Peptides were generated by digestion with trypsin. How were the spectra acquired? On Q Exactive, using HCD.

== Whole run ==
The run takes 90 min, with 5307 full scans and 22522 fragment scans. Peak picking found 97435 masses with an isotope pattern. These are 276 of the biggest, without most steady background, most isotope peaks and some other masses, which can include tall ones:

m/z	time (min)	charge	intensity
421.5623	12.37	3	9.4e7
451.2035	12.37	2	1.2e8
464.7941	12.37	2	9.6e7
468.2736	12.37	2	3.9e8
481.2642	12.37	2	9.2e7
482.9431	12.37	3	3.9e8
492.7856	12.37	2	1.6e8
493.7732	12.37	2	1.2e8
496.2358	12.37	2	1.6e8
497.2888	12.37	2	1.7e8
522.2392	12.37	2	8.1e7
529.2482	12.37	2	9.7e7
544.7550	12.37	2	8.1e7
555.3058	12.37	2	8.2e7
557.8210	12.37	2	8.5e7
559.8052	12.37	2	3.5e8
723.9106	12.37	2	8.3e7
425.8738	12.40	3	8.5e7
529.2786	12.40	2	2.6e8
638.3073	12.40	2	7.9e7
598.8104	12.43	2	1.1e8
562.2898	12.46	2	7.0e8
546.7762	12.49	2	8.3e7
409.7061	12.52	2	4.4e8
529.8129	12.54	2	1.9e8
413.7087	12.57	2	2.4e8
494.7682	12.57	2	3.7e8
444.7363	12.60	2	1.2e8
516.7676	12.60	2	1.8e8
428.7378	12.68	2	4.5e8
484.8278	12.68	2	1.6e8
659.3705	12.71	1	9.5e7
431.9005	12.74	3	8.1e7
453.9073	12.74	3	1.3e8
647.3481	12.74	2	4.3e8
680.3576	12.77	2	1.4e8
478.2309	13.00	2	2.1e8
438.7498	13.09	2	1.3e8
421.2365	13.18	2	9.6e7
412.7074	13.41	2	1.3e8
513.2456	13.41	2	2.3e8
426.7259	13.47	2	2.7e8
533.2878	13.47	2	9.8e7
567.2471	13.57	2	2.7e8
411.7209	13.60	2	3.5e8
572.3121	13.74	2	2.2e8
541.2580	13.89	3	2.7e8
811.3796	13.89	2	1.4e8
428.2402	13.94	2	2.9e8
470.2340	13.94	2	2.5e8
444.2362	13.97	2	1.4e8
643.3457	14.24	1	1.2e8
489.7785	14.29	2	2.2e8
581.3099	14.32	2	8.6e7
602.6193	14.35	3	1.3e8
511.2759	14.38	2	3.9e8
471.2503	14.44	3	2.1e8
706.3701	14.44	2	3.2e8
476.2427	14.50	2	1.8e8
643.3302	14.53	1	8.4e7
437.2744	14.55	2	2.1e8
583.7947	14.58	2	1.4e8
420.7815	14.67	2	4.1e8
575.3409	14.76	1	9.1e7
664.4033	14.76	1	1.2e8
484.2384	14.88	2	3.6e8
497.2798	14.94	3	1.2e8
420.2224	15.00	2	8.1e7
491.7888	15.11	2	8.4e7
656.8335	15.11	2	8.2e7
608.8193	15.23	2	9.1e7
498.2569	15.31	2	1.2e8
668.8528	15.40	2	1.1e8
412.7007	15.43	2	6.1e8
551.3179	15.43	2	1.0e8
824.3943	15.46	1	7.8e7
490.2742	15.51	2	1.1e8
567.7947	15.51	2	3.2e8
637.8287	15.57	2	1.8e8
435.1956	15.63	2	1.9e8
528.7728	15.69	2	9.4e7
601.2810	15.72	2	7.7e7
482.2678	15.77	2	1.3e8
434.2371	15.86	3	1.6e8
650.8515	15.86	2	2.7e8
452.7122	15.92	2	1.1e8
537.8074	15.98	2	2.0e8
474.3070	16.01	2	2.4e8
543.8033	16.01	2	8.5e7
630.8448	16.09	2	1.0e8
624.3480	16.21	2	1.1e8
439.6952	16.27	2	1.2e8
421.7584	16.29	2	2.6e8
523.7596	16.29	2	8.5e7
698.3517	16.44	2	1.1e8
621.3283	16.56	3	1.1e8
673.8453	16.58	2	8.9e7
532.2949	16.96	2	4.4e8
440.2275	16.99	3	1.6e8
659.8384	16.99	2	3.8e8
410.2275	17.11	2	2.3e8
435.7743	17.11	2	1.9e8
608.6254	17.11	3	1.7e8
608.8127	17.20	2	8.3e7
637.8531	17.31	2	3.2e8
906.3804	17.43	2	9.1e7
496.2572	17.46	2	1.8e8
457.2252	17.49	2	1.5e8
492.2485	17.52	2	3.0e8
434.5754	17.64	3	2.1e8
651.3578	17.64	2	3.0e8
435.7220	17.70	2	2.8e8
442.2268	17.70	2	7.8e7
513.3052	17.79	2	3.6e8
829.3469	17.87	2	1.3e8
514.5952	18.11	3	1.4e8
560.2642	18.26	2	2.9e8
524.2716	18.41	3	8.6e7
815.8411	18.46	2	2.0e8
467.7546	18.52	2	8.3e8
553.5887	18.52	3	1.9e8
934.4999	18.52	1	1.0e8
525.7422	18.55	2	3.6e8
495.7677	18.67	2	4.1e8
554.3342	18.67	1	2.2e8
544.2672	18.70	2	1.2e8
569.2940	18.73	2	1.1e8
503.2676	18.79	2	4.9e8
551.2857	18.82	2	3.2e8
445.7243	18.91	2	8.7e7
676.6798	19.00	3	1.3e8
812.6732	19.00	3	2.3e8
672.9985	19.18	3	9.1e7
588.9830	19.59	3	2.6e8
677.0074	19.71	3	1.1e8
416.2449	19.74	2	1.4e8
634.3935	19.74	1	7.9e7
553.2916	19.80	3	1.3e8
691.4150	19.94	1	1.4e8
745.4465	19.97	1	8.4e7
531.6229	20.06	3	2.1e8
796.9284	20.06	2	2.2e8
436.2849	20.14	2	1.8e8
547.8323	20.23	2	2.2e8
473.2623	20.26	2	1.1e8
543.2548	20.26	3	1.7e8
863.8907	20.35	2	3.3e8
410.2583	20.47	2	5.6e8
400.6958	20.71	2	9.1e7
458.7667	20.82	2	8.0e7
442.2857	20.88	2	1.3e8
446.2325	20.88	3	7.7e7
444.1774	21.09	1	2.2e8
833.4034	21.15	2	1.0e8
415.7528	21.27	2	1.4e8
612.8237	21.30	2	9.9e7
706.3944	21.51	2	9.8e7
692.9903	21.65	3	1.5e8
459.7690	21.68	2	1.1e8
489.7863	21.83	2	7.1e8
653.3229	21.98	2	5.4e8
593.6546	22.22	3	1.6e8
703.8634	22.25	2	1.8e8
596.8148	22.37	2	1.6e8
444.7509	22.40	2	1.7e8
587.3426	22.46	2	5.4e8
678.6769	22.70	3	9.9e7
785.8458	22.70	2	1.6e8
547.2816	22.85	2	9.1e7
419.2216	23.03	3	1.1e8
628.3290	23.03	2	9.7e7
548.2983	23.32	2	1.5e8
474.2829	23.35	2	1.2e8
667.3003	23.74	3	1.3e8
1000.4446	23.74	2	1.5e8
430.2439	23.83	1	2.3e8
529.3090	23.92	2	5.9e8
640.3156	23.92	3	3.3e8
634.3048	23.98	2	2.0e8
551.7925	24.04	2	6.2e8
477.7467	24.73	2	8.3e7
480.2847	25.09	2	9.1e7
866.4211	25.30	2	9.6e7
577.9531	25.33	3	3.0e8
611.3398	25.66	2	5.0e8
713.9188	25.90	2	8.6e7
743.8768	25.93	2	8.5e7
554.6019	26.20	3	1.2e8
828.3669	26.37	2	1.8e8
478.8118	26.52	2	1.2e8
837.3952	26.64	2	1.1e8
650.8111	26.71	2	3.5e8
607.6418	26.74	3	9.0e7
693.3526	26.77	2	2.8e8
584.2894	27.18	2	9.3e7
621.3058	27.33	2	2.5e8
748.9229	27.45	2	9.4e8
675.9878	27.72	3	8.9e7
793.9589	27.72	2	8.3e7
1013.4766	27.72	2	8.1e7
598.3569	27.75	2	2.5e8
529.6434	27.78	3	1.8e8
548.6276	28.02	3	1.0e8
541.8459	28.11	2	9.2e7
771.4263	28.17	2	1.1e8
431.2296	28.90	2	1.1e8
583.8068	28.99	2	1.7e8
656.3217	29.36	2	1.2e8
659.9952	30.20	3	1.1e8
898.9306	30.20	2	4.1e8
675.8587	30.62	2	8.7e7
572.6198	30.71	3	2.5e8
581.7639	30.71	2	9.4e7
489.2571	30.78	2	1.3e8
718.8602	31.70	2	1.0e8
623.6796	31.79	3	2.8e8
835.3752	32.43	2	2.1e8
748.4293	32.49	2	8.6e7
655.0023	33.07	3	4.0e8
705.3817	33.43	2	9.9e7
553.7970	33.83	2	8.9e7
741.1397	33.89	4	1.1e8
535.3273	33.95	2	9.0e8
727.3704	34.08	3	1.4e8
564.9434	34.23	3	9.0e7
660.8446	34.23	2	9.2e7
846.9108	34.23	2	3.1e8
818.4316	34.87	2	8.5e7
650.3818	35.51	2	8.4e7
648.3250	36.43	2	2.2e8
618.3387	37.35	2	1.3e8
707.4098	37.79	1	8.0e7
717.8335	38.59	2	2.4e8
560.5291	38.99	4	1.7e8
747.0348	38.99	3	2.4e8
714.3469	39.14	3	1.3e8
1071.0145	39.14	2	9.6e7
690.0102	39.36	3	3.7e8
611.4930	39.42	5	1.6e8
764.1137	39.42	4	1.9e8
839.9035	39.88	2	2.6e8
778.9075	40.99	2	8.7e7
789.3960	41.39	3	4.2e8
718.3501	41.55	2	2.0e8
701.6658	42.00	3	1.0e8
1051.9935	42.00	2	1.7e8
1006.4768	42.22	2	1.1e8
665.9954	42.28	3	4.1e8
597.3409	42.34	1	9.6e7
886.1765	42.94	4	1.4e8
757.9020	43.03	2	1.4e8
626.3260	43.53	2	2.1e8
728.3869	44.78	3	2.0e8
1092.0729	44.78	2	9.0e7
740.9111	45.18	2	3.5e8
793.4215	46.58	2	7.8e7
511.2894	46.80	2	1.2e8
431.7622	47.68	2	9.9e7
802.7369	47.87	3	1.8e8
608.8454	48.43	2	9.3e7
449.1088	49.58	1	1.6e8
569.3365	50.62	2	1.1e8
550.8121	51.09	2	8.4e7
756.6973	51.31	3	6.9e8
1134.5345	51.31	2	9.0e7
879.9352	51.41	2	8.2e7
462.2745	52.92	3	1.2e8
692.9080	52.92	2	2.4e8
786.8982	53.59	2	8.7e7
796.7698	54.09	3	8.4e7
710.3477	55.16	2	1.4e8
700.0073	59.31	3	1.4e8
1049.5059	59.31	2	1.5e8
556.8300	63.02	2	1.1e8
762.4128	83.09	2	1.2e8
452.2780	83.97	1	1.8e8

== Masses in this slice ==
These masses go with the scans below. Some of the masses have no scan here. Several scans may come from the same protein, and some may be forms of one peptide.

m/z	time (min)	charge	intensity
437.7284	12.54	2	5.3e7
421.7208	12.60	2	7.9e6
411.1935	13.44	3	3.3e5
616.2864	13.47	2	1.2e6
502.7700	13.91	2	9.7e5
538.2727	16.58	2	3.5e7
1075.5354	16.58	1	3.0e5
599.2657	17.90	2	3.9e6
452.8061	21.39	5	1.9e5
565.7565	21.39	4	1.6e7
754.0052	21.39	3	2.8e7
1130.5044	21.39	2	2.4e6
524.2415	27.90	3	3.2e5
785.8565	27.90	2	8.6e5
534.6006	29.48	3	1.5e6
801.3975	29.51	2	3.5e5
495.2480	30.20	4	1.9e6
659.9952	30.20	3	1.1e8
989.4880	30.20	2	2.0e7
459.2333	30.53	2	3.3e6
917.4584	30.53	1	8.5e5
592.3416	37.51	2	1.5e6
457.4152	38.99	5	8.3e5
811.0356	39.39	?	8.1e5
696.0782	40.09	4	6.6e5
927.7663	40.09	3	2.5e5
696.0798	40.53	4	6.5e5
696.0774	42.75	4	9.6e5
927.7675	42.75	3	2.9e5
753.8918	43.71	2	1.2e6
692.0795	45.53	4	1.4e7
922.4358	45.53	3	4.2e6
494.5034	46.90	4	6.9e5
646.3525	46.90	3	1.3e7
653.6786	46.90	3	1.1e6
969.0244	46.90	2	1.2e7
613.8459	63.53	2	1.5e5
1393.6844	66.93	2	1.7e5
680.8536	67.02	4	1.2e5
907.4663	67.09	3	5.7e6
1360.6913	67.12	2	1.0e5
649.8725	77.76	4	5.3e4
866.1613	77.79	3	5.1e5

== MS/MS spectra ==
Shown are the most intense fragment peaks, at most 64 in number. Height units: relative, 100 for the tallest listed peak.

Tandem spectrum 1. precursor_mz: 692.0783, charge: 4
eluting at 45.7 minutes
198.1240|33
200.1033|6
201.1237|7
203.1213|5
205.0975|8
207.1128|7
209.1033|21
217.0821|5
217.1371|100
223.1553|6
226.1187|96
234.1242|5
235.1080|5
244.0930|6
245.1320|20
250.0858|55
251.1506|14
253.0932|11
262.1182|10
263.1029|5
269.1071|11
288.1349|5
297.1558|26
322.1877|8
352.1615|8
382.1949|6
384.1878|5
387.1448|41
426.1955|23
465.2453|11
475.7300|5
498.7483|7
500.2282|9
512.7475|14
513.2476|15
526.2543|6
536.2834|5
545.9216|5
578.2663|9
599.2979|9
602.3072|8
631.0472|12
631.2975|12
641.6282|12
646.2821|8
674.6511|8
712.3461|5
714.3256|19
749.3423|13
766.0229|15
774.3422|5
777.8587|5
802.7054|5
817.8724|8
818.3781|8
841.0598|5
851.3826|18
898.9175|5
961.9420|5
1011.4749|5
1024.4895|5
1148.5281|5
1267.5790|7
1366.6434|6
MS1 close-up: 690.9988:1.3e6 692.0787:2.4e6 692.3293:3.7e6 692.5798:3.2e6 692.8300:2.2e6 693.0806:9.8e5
Fragment assignments:
ion	m/z
int(PQ-CO)	198.1240
int(QA)	200.1033
int(TV)	201.1237
int(SF-CO)	207.1128
int(HA)	209.1033
int(SE)	217.0821
a2	217.1371
int(LH-CO)	223.1553
int(PQ)	226.1187
int(SF)	235.1080
int(DQ)	244.0930
b2	245.1320
y2	250.0858
int(LH)	251.1506
int(HD)	253.0932
int(FD)	263.1029
int(HM)	269.1071
int(PQA)	297.1558
int(LHA)	322.1877
int(VHD)	352.1615
int(PQAS)	384.1878
y3	387.1448
y7++	426.1955
int(HDVL)	465.2453
y8++	475.7300
y4	500.2282
y9++	526.2543
y5	599.2979
y22++++	631.0472
y22++++ 13C	631.2975
int(PQASFD)	646.2821
y6	714.3256
y13++	749.3423
y20+++	766.0229
y14++	817.8724
y14++ 13C	818.3781
y22+++	841.0598
y7	851.3826
y20++	1148.5281
y11	1267.5790
y12	1366.6434
Possible sequences:
1. IMPQASFDQLHMVSETVHDVLHAC(+57.02), probability 99%

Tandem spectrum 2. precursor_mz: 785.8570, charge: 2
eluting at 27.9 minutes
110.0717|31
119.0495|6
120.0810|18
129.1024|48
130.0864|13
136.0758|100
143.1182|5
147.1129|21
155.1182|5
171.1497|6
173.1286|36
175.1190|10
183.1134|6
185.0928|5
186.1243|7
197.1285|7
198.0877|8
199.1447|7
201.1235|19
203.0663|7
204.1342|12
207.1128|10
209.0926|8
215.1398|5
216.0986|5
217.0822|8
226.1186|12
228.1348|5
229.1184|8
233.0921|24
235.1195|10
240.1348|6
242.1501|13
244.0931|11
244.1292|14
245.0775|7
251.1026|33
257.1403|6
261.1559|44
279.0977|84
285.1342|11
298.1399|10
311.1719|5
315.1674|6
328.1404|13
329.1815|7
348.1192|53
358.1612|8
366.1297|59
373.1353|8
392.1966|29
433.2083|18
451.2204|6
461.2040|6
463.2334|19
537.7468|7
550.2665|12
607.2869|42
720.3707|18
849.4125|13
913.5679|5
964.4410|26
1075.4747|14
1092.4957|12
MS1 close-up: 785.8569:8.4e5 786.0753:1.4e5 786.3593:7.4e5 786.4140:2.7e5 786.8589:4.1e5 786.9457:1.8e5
Fragment assignments:
ion	m/z
y1-H2O	129.1024
y1-NH3	130.0864
imm(Y)	136.0758
y1	147.1129
int(SL-CO)	173.1286
int(SL-H2O)	183.1134
int(GSA-H2O)	198.0877
int(SL)	201.1235
int(DS)	203.0663
int(GSA)	216.0986
int(DE-CO)	217.0822
int(LQ)	242.1501
int(QD)	244.0931
y2-NH3	244.1292
int(DE)	245.0775
a2	251.1026
y2	261.1559
b2	279.0977
int(SLQ-H2O)	311.1719
int(SLQ)	329.1815
b3-H2O	348.1192
int(DEL)	358.1612
b3	366.1297
int(QDE)	373.1353
y3	392.1966
b4-H2O	461.2040
y4	463.2334
y10-H2O++	537.7468
y5	550.2665
y6	607.2869
y7	720.3707
y8	849.4125
y10-NH3	1075.4747
y10	1092.4957
Possible sequences:
1. YDSLQDELGSAMNK, probability 99%

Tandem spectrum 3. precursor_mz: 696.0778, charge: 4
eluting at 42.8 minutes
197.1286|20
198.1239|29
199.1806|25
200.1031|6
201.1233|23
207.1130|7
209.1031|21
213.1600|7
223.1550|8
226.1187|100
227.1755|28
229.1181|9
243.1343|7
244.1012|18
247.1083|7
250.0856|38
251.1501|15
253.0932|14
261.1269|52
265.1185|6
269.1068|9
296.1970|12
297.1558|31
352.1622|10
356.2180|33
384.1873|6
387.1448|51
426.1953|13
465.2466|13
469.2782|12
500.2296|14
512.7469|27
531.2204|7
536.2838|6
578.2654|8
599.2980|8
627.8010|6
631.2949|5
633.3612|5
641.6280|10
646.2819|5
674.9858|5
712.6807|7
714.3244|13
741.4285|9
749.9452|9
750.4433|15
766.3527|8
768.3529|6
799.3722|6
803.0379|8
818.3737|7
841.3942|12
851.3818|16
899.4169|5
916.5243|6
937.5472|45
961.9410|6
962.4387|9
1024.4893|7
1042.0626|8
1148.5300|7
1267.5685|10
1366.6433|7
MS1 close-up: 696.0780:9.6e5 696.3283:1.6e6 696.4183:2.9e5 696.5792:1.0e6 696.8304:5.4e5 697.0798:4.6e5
Compared with scan 1, this peptide measures about 16.00 Da heavier. Shared peaks include that scan's y4, y5, y6, y7, y7++, y11, y12 and y20++. Shifted by that mass: scan 1's b2 to 261.1269.
Fragment assignments:
ion	m/z
b2-CH4SO	197.1286
y2	250.0856
b2	261.1269
int(PQA)	297.1558
int(VHD)	352.1622
int(PQAS)	384.1873
y3	387.1448
y7++	426.1953
int(HDVL)	465.2466
y4	500.2296
y5	599.2980
int(PQASFD)	646.2819
y6	714.3244
y7	851.3818
y20++	1148.5300
y11	1267.5685
y12	1366.6433
Possible sequences:
1. IM(+15.99)PQASFDQLHMVSETVHDVLHAC(+57.02), probability 90%

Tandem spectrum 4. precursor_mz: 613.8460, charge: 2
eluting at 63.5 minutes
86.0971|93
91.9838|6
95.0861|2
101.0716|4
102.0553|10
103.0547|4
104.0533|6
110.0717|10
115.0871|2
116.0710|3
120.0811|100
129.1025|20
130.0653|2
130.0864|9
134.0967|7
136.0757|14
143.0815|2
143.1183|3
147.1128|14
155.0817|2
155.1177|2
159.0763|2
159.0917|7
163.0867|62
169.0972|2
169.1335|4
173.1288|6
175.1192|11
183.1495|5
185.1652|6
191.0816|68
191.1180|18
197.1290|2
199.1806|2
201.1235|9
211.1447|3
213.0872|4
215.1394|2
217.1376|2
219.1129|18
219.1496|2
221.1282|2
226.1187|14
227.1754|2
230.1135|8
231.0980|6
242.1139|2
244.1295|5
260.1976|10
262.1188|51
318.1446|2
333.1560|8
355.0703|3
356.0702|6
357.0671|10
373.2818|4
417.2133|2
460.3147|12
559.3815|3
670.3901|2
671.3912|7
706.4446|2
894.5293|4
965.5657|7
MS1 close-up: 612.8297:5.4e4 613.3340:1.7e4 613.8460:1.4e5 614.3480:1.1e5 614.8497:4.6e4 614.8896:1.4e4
Fragment assignments:
ion	m/z
imm(L/I)	86.0971
int(AA-CO)	115.0871
imm(F)	120.0811
y1-H2O	129.1025
y1-NH3	130.0864
int(AA)	143.0815
y1	147.1128
int(AS)	159.0763
a1	163.0867
int(SI-CO)	173.1288
b1	191.0816
int(IL-CO)	199.1806
int(SI)	201.1235
int(IL)	227.1754
int(AAS)	230.1135
y2	260.1976
b2	262.1188
b3	333.1560
y3	373.2818
y4	460.3147
y5	559.3815
y6	706.4446
y8	894.5293
y9	965.5657
Possible sequences:
1. (+43.01)-FAASTFVSILK, probability 90%

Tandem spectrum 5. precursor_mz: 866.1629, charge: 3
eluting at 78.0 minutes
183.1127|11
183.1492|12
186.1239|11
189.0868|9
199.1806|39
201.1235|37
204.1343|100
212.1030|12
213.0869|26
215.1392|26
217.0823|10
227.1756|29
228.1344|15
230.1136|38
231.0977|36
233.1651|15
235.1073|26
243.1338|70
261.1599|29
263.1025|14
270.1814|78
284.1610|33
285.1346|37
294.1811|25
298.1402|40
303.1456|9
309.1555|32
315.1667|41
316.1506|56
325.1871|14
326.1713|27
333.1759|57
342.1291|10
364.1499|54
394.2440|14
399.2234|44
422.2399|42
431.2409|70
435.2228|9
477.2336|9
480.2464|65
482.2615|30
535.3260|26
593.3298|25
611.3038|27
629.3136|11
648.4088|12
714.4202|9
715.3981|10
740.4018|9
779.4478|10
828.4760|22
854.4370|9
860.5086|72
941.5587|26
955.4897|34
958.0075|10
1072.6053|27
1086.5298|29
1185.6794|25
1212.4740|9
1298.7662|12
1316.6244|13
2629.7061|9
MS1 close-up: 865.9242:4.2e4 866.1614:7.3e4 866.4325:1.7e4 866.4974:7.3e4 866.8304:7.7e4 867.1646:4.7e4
Fragment assignments:
ion	m/z
b2-H2O	183.1127
b2	201.1235
y2	294.1811
b3-H2O	298.1402
int(PPN)	309.1555
b3	316.1506
int(PNL)	325.1871
int(TDF)	364.1499
int(TSLP)	399.2234
int(LPPN)	422.2399
y3	431.2409
int(TDFL)	477.2336
int(PPNLL)	535.3260
int(PPNLLL)	648.4088
y6	715.3981
y7	828.4760
y15++	860.5086
y8	941.5587
y9	1072.6053
y10	1185.6794
y11	1298.7662
Possible sequences:
1. VTDFLTSLPPNLLLMLINAVHFK, probability 99%

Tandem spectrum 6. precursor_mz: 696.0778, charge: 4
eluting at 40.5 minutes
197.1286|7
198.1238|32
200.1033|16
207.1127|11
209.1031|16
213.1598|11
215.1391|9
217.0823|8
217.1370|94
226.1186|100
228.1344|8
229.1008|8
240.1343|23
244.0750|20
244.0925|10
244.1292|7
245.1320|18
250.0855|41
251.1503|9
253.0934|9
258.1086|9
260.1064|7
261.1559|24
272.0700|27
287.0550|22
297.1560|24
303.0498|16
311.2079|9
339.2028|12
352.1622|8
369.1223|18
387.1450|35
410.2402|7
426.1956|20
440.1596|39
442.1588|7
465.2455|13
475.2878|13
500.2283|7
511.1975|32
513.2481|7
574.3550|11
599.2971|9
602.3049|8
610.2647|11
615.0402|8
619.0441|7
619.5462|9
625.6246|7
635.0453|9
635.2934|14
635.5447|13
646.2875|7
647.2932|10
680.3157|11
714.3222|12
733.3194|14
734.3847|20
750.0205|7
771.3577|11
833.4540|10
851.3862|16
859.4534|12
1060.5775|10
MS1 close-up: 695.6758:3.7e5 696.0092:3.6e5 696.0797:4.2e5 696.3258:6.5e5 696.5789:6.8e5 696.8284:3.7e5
Same precursor as scan 3, but 2 min earlier. A modification may sit on another residue here, which would move the fragments between the two sites. Shared peaks include scan 3's y2, y3, y4, y5, y6, y7 and y7++.
Fragment assignments:
ion	m/z
a2	217.1370
b2	245.1320
y2	250.0855
int(PQA)	297.1560
int(VHD)	352.1622
y3	387.1450
y7++	426.1956
int(HDVL)	465.2455
y4	500.2283
y5	599.2971
y22++++	635.0453
y22++++ 13C	635.2934
y22++++ 13C2	635.5447
int(PQASFD)	646.2875
y6	714.3222
y20+++	771.3577
y7	851.3862
Possible sequences:
1. IMPQASFDQLHM(+15.99)VSETVHDVLHAC(+57.02), probability 85%
2. another sequence or form, probability 15%

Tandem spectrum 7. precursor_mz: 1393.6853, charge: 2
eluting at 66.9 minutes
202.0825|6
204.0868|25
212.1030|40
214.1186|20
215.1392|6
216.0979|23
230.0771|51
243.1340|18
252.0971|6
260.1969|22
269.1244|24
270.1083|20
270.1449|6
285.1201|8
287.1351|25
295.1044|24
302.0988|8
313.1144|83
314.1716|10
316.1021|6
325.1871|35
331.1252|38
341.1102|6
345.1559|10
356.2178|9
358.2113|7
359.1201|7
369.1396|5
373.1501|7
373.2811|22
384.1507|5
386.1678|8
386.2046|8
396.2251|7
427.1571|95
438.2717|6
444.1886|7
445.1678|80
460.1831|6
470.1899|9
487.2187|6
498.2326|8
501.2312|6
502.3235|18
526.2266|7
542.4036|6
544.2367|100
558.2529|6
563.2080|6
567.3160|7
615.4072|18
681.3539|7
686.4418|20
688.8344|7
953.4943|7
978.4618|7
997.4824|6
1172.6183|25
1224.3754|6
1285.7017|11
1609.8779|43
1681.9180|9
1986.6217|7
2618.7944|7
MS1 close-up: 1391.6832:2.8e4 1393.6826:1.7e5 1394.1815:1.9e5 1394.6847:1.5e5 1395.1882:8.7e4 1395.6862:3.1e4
Fragment assignments:
ion	m/z
a2	202.0825
int(PN)	212.1030
int(NV)	214.1186
int(LE-CO)	215.1392
int(TN)	216.0979
b2	230.0771
int(LE)	243.1340
y2	260.1969
int(ATN-H2O)	269.1244
int(ATN)	287.1351
int(GDE)	302.0988
b3-H2O	313.1144
int(EAL)	314.1716
int(PNI)	325.1871
b3	331.1252
int(ILE)	356.2178
int(GDEG)	359.1201
y3	373.2811
int(NVGD)	386.1678
int(ATNV)	386.2046
int(APNI)	396.2251
b4-H2O	427.1571
int(PNIL)	438.2717
b4	445.1678
y4	502.3235
b5-H2O	526.2266
b5	544.2367
int(PNILE)	567.3160
y5	615.4072
int(PNILEN)	681.3539
y6	686.4418
y10	1172.6183
y11	1285.7017
y14	1609.8779
Possible sequences:
1. (+43.01)-DATNVGDEGGFAPNILENNEALELLK, probability 40%
2. another sequence or form, probability 60%

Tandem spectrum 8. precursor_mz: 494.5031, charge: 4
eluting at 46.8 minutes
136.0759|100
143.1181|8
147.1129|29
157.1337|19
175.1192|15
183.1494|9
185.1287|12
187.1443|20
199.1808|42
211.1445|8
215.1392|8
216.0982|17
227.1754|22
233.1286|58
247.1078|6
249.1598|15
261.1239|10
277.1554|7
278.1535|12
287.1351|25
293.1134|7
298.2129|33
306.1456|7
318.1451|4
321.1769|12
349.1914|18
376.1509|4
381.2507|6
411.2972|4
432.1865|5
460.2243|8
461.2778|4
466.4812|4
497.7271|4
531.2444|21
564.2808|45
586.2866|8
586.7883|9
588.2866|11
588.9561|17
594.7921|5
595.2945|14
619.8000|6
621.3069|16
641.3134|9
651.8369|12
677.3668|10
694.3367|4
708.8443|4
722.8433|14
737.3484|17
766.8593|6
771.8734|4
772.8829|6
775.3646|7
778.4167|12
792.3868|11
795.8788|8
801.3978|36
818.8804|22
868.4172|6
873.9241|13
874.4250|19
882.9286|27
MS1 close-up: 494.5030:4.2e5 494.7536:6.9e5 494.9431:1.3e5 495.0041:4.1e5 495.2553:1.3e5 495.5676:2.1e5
Fragment assignments: no ion series assigned
Possible sequences: unassigned

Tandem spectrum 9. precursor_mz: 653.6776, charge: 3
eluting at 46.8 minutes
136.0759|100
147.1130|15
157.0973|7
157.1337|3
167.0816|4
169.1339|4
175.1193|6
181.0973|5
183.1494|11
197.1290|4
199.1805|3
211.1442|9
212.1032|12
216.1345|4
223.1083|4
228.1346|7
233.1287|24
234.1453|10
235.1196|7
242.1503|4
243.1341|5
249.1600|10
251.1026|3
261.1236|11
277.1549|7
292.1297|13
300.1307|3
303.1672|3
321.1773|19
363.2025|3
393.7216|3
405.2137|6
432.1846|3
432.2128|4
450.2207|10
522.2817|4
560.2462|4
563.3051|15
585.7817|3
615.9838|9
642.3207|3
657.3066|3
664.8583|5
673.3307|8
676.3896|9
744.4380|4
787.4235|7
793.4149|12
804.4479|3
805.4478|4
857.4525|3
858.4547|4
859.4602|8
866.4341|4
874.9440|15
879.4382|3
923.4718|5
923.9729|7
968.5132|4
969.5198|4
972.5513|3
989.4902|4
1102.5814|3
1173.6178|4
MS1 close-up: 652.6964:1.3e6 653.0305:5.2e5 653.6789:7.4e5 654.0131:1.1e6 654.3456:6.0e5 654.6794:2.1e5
Fragment assignments: no ion series assigned
Possible sequences: not identified

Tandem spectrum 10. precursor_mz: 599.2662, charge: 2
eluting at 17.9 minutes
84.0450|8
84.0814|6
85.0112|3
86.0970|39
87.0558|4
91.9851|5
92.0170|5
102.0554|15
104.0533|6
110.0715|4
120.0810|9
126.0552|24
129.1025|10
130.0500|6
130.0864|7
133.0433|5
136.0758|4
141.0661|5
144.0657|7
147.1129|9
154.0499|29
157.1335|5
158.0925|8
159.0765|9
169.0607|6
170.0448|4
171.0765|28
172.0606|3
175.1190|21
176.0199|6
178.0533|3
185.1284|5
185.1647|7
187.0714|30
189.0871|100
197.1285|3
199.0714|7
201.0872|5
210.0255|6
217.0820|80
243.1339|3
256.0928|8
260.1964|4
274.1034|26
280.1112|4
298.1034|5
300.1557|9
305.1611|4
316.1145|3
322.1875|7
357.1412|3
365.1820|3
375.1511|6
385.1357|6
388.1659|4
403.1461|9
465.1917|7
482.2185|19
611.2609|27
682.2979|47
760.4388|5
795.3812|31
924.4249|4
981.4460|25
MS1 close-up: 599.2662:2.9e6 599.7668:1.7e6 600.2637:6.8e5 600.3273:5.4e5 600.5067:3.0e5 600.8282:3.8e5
Fragment assignments:
ion	m/z
imm(E-H2O)	84.0450
imm(L/I)	86.0970
imm(E)	102.0554
imm(F)	120.0810
imm(C(cam))	133.0433
int(LA-CO)	157.1335
y1-NH3	158.0925
int(EG-CO)	159.0765
int(EG-H2O)	169.0607
y1	175.1190
int(LA)	185.1284
int(EG)	187.0714
a2	189.0871
b2-H2O	199.0714
int(AE)	201.0872
b2	217.0820
int(EL)	243.1339
b3-H2O	256.0928
b3	274.1034
int(EGE-H2O)	298.1034
int(GEL)	300.1557
y2-NH3	305.1611
int(EGE)	316.1145
y2	322.1875
a4	375.1511
b4-H2O	385.1357
b4	403.1461
y3-NH3	465.1917
y3	482.2185
y4	611.2609
y5	682.2979
y6	795.3812
y7	924.4249
y8	981.4460
Possible sequences:
1. SEGELAEC(+57.02)FR, probability 99%

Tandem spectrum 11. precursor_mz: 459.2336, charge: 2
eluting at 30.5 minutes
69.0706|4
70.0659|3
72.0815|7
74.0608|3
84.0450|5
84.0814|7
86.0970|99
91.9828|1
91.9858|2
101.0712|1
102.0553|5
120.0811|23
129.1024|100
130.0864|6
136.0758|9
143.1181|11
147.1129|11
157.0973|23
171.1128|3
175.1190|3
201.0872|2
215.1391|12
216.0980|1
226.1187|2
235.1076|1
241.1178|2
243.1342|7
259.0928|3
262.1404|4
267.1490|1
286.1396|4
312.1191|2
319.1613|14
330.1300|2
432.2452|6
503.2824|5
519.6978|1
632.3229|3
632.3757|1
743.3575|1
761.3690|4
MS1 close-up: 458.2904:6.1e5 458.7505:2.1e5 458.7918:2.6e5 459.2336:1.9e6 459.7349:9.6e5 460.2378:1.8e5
Fragment assignments:
ion	m/z
imm(E-H2O)	84.0450
imm(K-NH3)	84.0814
imm(L/I)	86.0970
imm(E)	102.0553
a1	129.1024
y1-NH3	130.0864
int(LG-CO)	143.1181
y1	147.1129
b1	157.0973
int(LG)	171.1128
int(EA)	201.0872
int(EE)	259.0928
y2	262.1404
b2	286.1396
int(EEA-H2O)	312.1191
y3	319.1613
int(EEA)	330.1300
y4	432.2452
y5	503.2824
y6	632.3229
y7-H2O	743.3575
y7	761.3690
Possible sequences:
1. (+43.01)-IEEALGDK, probability 90%

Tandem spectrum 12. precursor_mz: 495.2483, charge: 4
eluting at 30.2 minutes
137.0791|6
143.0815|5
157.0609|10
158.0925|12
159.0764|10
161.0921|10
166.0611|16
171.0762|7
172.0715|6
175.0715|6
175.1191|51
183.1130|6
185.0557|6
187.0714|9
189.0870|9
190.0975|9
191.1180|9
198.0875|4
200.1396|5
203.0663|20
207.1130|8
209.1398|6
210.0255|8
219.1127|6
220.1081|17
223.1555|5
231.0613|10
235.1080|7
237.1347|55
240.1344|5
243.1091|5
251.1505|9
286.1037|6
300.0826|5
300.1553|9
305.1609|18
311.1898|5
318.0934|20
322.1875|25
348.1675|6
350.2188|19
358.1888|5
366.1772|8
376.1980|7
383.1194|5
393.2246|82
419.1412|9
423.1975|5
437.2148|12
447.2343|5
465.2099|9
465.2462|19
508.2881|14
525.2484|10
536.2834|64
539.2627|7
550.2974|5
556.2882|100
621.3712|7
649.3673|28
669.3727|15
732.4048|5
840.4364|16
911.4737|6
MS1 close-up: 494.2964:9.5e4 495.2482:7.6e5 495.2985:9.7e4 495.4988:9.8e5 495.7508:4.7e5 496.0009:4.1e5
Fragment assignments:
ion	m/z
y1-NH3	158.0925
int(DA-CO)	159.0764
int(TS-CO)	161.0921
int(TS-H2O)	171.0762
int(GN)	172.0715
int(SD-CO)	175.0715
y1	175.1191
int(SD-H2O)	185.0557
int(DA)	187.0714
int(TS)	189.0870
int(AF-CO)	191.1180
int(SD)	203.0663
int(YA-CO)	207.1130
a2	209.1398
int(AF)	219.1127
int(HL-CO)	223.1555
int(DD)	231.0613
int(YA)	235.1080
b2	237.1347
int(AGN)	243.1091
int(HL)	251.1505
int(SDD-H2O)	300.0826
int(LDA)	300.1553
y2-NH3	305.1609
int(SDD)	318.0934
y2	322.1875
b3	350.2188
int(HLD)	366.1772
y3-NH3	376.1980
y3	393.2246
int(TSDD)	419.1412
int(HLDA)	437.2148
b4-H2O	447.2343
b4	465.2462
a5	508.2881
b10-H2O++	525.2484
b5	536.2834
y4-NH3	539.2627
y4	556.2882
a6	621.3712
b6	649.3673
y5	669.3727
b7-H2O	732.4048
y7	840.4364
y8	911.4737
Possible sequences:
1. VHLDAITSDDAGNIYAFR, probability 99%

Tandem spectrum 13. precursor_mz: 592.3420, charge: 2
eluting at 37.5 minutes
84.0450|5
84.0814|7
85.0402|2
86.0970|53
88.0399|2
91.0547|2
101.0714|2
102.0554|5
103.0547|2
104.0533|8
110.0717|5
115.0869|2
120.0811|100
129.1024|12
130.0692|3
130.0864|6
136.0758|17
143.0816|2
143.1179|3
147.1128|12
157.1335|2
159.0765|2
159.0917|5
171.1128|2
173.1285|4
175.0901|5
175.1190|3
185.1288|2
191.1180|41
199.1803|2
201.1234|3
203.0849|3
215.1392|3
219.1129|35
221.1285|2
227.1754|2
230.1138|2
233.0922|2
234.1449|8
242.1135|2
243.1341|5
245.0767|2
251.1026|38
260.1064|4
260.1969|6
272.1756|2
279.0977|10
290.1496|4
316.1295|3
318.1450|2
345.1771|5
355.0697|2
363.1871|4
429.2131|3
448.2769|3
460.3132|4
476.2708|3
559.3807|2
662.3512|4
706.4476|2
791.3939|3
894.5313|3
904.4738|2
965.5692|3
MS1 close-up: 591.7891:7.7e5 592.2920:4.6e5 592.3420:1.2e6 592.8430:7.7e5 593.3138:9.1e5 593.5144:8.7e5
Compared with scan 4, this peptide measures about 43.01 Da lighter. Recurring here: that scan's y1, y2, y4, y5, y6, y8 and y9. Moved by the same mass: that scan's b2 to 219.1129, b3 to 290.1496.
Fragment assignments:
ion	m/z
imm(K-NH3)	84.0814
imm(L/I)	86.0970
int(AA-CO)	115.0869
imm(F)	120.0811
y1-H2O	129.1024
y1-NH3	130.0864
int(AA)	143.0816
y1	147.1128
int(AS)	159.0765
int(SI-CO)	173.1285
a2	191.1180
int(IL-CO)	199.1803
int(SI)	201.1234
b2	219.1129
int(IL)	227.1754
int(AAS)	230.1138
y2	260.1969
b3	290.1496
y4	460.3132
y5	559.3807
y6	706.4476
y8	894.5313
y9	965.5692
Possible sequences:
1. FAASTFVSILK, probability 99%
Likely also present: DYIEWIESK, 2+, precursor 591.79. Ions: y2 234.1449, b2 279.0977, y3 363.1871, y4 476.2708, y5 662.3512, y6 791.3939, y7 904.4738

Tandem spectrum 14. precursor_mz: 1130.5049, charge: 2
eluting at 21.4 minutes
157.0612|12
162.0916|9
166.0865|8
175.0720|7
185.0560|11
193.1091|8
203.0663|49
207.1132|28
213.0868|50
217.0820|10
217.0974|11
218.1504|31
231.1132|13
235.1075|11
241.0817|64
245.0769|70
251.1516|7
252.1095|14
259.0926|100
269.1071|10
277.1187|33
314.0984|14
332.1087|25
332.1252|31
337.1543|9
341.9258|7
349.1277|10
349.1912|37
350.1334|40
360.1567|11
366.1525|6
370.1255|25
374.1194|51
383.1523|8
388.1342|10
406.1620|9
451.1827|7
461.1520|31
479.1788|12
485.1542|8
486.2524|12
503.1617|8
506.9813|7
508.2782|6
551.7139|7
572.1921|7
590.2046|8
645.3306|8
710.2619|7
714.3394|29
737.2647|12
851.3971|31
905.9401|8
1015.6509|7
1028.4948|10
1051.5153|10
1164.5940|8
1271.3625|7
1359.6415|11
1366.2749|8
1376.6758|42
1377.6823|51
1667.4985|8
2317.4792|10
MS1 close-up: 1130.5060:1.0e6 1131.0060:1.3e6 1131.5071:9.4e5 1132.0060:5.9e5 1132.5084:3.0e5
Fragment assignments:
ion	m/z
a2	207.1132
b2-H2O	217.0974
y2	218.1504
b2	235.1075
int(SDE-H2O)	314.0984
int(SDE)	332.1087
b3-H2O	332.1252
y3	349.1912
b3	350.1334
int(FPD)	360.1567
int(HNN)	366.1525
int(EEE-H2O)	370.1255
int(DEE)	374.1194
int(NHM)	383.1523
int(EEE)	388.1342
int(EEF)	406.1620
a4	451.1827
int(SDEE)	461.1520
b4	479.1788
y4	486.2524
int(DEEE)	503.1617
b5-H2O	590.2046
y6	714.3394
b6	737.2647
y7	851.3971
y9	1051.5153
y10	1164.5940
y12-NH3	1359.6415
y12	1376.6758
y12 13C	1377.6823
Possible sequences:
1. FSDEEEFPDLSLHNNHMAK, probability 99%

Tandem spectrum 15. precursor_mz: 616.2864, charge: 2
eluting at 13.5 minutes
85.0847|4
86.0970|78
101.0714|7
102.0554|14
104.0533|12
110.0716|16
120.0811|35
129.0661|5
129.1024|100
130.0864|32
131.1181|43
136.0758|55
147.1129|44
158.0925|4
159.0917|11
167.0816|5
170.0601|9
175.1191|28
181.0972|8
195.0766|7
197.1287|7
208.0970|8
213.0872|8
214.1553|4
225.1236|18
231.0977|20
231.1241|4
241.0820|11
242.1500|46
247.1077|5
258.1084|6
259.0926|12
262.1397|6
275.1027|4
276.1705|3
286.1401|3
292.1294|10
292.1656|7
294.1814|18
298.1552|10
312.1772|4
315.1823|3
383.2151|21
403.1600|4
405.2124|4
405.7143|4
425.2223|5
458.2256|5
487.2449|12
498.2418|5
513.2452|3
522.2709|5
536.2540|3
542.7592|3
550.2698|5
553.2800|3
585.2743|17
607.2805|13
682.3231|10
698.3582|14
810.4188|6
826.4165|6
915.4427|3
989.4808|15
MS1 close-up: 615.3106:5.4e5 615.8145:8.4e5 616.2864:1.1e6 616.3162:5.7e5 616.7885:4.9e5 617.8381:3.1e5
Fragment assignments:
ion	m/z
imm(Q)	101.0714
a1	102.0554
imm(M)	104.0533
imm(F)	120.0811
y1-H2O	129.1024
y1-NH3	130.0864
imm(Y)	136.0758
y1	147.1129
a2	231.0977
b2-H2O	241.0820
b2	259.0926
y2-H2O	276.1705
y2	294.1814
y6++	405.7143
y3	425.2223
y7++	487.2449
y4-NH3	536.2540
y8-H2O++	542.7592
y4	553.2800
parent-H2O++	607.2805
y5	682.3231
y6	810.4188
Possible sequences:
1. EEYKEQMFK, probability 99%

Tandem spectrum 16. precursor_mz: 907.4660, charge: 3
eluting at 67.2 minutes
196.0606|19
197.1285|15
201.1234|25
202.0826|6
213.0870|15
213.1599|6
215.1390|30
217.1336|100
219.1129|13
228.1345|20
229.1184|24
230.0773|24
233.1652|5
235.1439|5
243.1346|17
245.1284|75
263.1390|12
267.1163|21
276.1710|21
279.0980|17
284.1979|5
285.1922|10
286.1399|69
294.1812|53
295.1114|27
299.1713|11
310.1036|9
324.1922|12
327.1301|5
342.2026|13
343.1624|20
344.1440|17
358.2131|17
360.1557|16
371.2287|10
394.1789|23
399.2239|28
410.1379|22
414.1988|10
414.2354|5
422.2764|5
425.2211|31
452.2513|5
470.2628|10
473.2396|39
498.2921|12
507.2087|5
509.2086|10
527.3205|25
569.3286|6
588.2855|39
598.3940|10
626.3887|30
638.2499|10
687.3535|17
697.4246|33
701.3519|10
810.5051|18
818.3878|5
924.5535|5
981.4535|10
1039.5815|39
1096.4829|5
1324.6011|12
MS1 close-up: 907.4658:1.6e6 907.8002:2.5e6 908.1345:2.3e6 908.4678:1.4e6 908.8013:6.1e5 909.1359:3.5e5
Fragment assignments:
ion	m/z
y2-H2O	276.1710
int(IVA)	284.1979
b3	285.1922
int(GVE)	286.1399
y2	294.1812
int(AIN)	299.1713
int(VEI-H2O)	324.1922
int(NDP)	327.1301
int(VEI)	342.2026
int(IND)	343.1624
int(DLD)	344.1440
int(PFI)	358.2131
int(DPF)	360.1557
int(YMV)	394.1789
int(GVEI)	399.2239
int(DYM)	410.1379
int(AIND)	414.1988
b4	414.2354
y3	425.2211
int(DPFI)	473.2396
int(DLDY)	507.2087
int(DYMV)	509.2086
b5	527.3205
y4	588.2855
a6	598.3940
b6	626.3887
y5	687.3535
b7	697.4246
int(PFIDLD)	701.3519
b8	810.5051
y6	818.3878
b9	924.5535
y7	981.4535
b10	1039.5815
y8	1096.4829
y10	1324.6011
Possible sequences:
1. KGVEIVAINDPFIDLDYMVYMFK, probability 99%

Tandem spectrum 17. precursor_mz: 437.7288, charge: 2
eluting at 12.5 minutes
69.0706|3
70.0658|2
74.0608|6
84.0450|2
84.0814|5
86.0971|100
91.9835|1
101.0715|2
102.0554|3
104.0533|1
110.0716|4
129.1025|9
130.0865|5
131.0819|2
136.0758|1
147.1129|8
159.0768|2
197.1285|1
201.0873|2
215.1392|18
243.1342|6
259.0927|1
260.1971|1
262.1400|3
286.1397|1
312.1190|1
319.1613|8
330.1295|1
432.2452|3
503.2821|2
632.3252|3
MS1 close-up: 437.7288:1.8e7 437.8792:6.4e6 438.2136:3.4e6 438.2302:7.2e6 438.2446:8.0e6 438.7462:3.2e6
Relative to scan 11, this peptide measures about 43.01 Da lighter. Recurring here: scan 11's y1, y2, y3, y4, y5 and y6. Moved by the same mass: scan 11's b2 to 243.1342.
Fragment assignments:
ion	m/z
imm(E-H2O)	84.0450
imm(K-NH3)	84.0814
imm(L/I)	86.0971
imm(E)	102.0554
y1-H2O	129.1025
y1-NH3	130.0865
y1	147.1129
int(EA)	201.0873
a2	215.1392
b2	243.1342
int(EE)	259.0927
y2	262.1400
int(LGD)	286.1397
int(EEA-H2O)	312.1190
y3	319.1613
int(EEA)	330.1295
y4	432.2452
y5	503.2821
y6	632.3252
Possible sequences:
1. IEEALGDK, probability 99%

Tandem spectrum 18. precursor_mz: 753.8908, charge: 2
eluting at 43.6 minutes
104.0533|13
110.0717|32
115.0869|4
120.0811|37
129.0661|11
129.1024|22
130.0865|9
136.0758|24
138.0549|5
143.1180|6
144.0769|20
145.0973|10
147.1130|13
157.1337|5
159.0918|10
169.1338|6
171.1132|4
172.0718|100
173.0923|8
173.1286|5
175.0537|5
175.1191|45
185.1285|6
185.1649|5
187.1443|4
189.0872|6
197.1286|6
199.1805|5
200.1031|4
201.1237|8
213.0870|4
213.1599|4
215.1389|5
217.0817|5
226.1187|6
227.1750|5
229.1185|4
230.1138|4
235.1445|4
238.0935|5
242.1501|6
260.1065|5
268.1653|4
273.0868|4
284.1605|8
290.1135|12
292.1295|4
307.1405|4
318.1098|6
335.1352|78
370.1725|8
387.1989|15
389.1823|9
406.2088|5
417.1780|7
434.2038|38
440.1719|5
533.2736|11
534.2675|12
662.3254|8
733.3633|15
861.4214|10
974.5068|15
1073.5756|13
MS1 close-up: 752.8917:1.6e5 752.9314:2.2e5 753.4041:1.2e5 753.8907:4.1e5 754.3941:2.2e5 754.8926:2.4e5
Fragment assignments:
ion	m/z
imm(F)	120.0811
imm(Y)	136.0758
a1	144.0769
b1	172.0718
y1	175.1191
int(VL-CO)	185.1649
int(QA)	200.1031
int(PD)	213.0870
int(VL)	213.1599
int(LQ)	242.1501
a2	307.1405
b2-NH3	318.1098
b2	335.1352
y3-NH3	370.1725
y3	387.1989
a3	406.2088
b3-NH3	417.1780
b3	434.2038
b4	533.2736
y4	534.2675
y5	662.3254
y6	733.3633
y7	861.4214
y8	974.5068
y9	1073.5756
Possible sequences:
1. (+43.01)-QYVVLQAQFPDR, probability 90%

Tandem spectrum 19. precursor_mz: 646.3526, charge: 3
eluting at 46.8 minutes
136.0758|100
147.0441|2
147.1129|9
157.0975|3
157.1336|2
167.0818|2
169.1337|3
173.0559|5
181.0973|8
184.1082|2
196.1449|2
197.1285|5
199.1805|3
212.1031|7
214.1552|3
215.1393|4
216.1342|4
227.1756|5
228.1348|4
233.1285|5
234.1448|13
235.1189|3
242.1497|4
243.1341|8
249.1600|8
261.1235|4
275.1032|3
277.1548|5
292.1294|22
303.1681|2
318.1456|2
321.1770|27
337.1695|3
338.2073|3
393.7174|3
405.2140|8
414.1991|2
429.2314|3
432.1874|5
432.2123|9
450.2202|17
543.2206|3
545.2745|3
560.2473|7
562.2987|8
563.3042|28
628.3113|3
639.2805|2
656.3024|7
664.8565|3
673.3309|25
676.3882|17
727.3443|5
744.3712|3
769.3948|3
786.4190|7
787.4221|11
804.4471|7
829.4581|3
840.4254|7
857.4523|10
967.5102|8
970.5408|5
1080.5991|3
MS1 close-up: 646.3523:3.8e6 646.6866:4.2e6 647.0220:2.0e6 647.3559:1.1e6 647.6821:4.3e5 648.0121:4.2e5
Fragment assignments:
ion	m/z
imm(Y)	136.0758
y1	147.1129
int(IL-CO)	199.1805
int(QL-CO)	214.1552
int(LE-CO)	215.1393
y2-H2O	216.1342
int(IL)	227.1756
int(PY-CO)	233.1285
y2	234.1448
int(QL)	242.1497
int(LE)	243.1341
int(LY-CO)	249.1600
int(PY)	261.1235
int(LY)	277.1548
int(YQ)	292.1294
y3-H2O	303.1681
int(PYG)	318.1456
y3	321.1770
y7-H2O++	393.7174
int(LYQ)	405.2140
int(PYGN)	432.1874
y4-H2O	432.2123
y4	450.2202
b5	545.2745
int(PYGNQ)	560.2473
y5	563.3042
b6-NH3	656.3024
b6	673.3309
y6	676.3882
b7-NH3	769.3948
b7	786.4190
y7-NH3	787.4221
y7	804.4471
a8	829.4581
b8-NH3	840.4254
b8	857.4523
y8	967.5102
b9	970.5408
y9	1080.5991
Possible sequences:
1. LPYGNQLALYQILESSK, probability 98%

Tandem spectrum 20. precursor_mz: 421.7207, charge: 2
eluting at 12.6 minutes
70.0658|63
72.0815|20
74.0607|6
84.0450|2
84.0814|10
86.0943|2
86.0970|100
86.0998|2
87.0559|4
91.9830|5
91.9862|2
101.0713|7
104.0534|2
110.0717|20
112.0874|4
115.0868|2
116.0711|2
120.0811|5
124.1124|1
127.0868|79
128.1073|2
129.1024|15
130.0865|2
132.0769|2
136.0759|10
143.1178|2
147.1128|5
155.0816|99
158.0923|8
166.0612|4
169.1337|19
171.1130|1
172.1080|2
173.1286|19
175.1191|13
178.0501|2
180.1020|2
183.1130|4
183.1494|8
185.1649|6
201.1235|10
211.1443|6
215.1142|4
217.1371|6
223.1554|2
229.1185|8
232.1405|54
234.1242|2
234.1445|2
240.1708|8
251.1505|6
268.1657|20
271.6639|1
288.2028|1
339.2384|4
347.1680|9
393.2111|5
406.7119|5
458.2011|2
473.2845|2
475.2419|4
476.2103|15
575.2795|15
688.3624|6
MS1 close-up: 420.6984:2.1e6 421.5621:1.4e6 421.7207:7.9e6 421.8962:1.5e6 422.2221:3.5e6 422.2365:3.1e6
Fragment assignments:
ion	m/z
imm(P)	70.0658
imm(V)	72.0815
imm(E-H2O)	84.0450
imm(L/I)	86.0970
imm(R-NH3)	112.0874
a2	127.0868
b2	155.0816
y1-NH3	158.0923
y1	175.1191
int(PL-CO)	183.1494
int(VE-CO)	201.1235
int(PL)	211.1443
y2-NH3	215.1142
int(VE)	229.1185
y2	232.1405
a3	240.1708
b3	268.1657
y3	347.1680
y7++	393.2111
y4-H2O	458.2011
y4	476.2103
y5	575.2795
y6	688.3624
Possible sequences:
1. GPLVEDGR, probability 90%

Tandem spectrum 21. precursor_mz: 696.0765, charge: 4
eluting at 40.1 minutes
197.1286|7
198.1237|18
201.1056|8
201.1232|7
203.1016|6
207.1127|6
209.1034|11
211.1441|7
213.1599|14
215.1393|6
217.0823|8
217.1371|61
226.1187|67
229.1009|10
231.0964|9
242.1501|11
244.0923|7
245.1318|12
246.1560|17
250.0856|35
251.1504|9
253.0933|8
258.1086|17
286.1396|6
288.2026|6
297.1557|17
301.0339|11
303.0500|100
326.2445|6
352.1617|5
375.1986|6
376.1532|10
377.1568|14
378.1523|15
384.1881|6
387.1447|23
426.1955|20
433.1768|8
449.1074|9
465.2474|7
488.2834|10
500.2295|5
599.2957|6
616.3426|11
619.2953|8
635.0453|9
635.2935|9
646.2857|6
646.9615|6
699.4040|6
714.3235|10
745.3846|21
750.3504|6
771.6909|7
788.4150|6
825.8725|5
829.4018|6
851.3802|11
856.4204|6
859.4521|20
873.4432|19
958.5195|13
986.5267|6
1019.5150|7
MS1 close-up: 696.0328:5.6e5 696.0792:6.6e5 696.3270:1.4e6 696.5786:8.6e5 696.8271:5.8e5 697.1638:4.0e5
Same precursor as scan 3, but 3 min earlier. A modification may sit on another residue here, which would move the fragments between the two sites. The peaks in common include that scan's y2, y3, y4, y5, y6, y7 and y7++.
Fragment assignments:
ion	m/z
a2	217.1371
b2	245.1318
y2	250.0856
int(PQA)	297.1557
int(VHD)	352.1617
int(PQAS)	384.1881
y3	387.1447
y7++	426.1955
int(HDVL)	465.2474
y4	500.2295
y5	599.2957
y22++++	635.0453
y22++++ 13C	635.2935
int(PQASFD)	646.2857
y6	714.3235
y14++	825.8725
y7	851.3802
Possible sequences:
1. IMPQASFDQLHM(+15.99)VSETVHDVLHAC(+57.02), probability 90%

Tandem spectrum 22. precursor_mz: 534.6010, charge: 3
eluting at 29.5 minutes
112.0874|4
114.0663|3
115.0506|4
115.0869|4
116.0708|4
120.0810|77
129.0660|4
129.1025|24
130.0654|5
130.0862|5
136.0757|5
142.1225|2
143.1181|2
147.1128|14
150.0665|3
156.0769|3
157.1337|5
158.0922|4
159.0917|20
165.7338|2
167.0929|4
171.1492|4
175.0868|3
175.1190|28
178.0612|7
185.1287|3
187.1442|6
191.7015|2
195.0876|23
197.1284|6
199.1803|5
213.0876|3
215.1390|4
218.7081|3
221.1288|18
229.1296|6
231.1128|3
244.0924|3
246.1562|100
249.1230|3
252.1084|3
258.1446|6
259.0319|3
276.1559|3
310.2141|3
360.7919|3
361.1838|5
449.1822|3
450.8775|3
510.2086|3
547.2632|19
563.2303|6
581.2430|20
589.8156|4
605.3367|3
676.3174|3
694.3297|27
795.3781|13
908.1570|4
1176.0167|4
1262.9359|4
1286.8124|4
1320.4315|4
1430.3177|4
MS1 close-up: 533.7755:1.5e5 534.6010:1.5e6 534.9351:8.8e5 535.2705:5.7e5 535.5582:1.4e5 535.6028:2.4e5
Fragment assignments:
ion	m/z
imm(R-NH3)	112.0874
int(GG)	115.0506
imm(F)	120.0810
int(AI-CO)	157.1337
y1-NH3	158.0922
imm(W)	159.0917
a2	167.0929
y1	175.1190
int(AI)	185.1287
int(LT-CO)	187.1442
b2	195.0876
int(LT-H2O)	197.1284
int(LT)	215.1390
int(TF-CO)	221.1288
y2-NH3	229.1296
int(TF-H2O)	231.1128
y2	246.1562
int(TF)	249.1230
b3	252.1084
y3	361.1838
int(FWD)	449.1822
b7	510.2086
y4	547.2632
b8-H2O	563.2303
b8	581.2430
b9-H2O	676.3174
b9	694.3297
y6	795.3781
Possible sequences:
1. GHGGGGSAILTFWDAR, probability 99%

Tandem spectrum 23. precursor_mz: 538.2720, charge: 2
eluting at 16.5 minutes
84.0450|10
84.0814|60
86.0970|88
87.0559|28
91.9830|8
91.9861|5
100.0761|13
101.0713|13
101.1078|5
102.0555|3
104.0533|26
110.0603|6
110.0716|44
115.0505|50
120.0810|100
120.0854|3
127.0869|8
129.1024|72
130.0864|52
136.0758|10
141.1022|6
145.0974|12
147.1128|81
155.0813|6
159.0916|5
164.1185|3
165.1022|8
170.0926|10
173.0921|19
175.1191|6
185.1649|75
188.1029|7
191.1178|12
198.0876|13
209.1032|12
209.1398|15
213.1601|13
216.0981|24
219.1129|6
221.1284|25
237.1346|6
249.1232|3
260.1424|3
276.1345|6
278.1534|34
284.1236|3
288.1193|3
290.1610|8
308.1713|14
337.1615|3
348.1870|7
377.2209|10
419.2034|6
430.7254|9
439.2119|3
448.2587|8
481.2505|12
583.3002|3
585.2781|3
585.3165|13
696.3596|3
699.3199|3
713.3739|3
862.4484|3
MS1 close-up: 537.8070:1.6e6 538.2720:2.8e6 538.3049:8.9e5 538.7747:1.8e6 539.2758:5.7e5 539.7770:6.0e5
Fragment assignments:
ion	m/z
imm(Q-NH3)	84.0450
imm(K-NH3)	84.0814
a1	87.0559
imm(Q)	101.0713
imm(K)	101.1078
imm(M)	104.0533
imm(H)	110.0716
b1	115.0505
imm(F)	120.0810
y1-H2O	129.1024
y1-NH3	130.0864
y1	147.1128
a2	188.1029
b2-H2O	198.0876
int(HA)	209.1032
b2	216.0981
int(TF-CO)	221.1284
int(TF)	249.1232
y2-H2O	260.1424
int(FQ)	276.1345
y2	278.1534
int(HAV)	308.1713
int(QHA)	337.1615
y3	377.2209
y7++	430.7254
int(HAVM)	439.2119
y4	448.2587
y8++	481.2505
y5	585.3165
b6	699.3199
y6	713.3739
Possible sequences:
1. (+43.01)-ATFQHAVMK, probability 90%

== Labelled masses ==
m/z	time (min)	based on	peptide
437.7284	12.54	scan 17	IEEALGDK
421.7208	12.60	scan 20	GPLVEDGR
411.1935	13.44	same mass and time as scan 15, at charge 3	EEYKEQMFK
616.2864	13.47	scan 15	EEYKEQMFK
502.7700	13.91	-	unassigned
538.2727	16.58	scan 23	(+43.01)-ATFQHAVMK
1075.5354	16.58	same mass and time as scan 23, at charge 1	(+43.01)-ATFQHAVMK
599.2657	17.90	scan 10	SEGELAEC(+57.02)FR
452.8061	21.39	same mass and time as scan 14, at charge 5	FSDEEEFPDLSLHNNHMAK
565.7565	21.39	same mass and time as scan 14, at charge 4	FSDEEEFPDLSLHNNHMAK
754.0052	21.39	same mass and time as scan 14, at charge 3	FSDEEEFPDLSLHNNHMAK
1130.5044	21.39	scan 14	FSDEEEFPDLSLHNNHMAK
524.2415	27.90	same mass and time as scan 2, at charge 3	YDSLQDELGSAMNK
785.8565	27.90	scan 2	YDSLQDELGSAMNK
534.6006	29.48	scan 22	GHGGGGSAILTFWDAR
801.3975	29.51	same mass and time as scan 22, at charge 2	GHGGGGSAILTFWDAR
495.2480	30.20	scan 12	VHLDAITSDDAGNIYAFR
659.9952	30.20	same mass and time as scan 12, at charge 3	VHLDAITSDDAGNIYAFR
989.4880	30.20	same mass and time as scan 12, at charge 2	VHLDAITSDDAGNIYAFR
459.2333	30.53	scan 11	(+43.01)-IEEALGDK
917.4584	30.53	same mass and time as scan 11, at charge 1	(+43.01)-IEEALGDK
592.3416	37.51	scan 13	FAASTFVSILK
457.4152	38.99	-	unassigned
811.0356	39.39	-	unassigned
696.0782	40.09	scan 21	IMPQASFDQLHM(+15.99)VSETVHDVLHAC(+57.02)
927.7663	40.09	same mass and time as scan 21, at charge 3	IMPQASFDQLHM(+15.99)VSETVHDVLHAC(+57.02)
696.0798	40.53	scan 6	IMPQASFDQLHM(+15.99)VSETVHDVLHAC(+57.02)
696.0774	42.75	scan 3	IM(+15.99)PQASFDQLHMVSETVHDVLHAC(+57.02)
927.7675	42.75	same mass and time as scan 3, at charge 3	IM(+15.99)PQASFDQLHMVSETVHDVLHAC(+57.02)
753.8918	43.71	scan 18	(+43.01)-QYVVLQAQFPDR
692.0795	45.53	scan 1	IMPQASFDQLHMVSETVHDVLHAC(+57.02)
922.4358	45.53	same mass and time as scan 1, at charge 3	IMPQASFDQLHMVSETVHDVLHAC(+57.02)
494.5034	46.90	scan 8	unassigned
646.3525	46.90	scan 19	LPYGNQLALYQILESSK
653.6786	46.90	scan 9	unassigned
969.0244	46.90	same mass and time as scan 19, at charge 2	LPYGNQLALYQILESSK
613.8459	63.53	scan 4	(+43.01)-FAASTFVSILK
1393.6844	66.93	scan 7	(+43.01)-DATNVGDEGGFAPNILENNEALELLK (only a guess)
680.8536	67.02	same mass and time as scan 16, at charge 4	KGVEIVAINDPFIDLDYMVYMFK
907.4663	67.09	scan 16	KGVEIVAINDPFIDLDYMVYMFK
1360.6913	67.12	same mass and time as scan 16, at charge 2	KGVEIVAINDPFIDLDYMVYMFK
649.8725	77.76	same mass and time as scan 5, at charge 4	VTDFLTSLPPNLLLMLINAVHFK
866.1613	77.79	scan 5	VTDFLTSLPPNLLLMLINAVHFK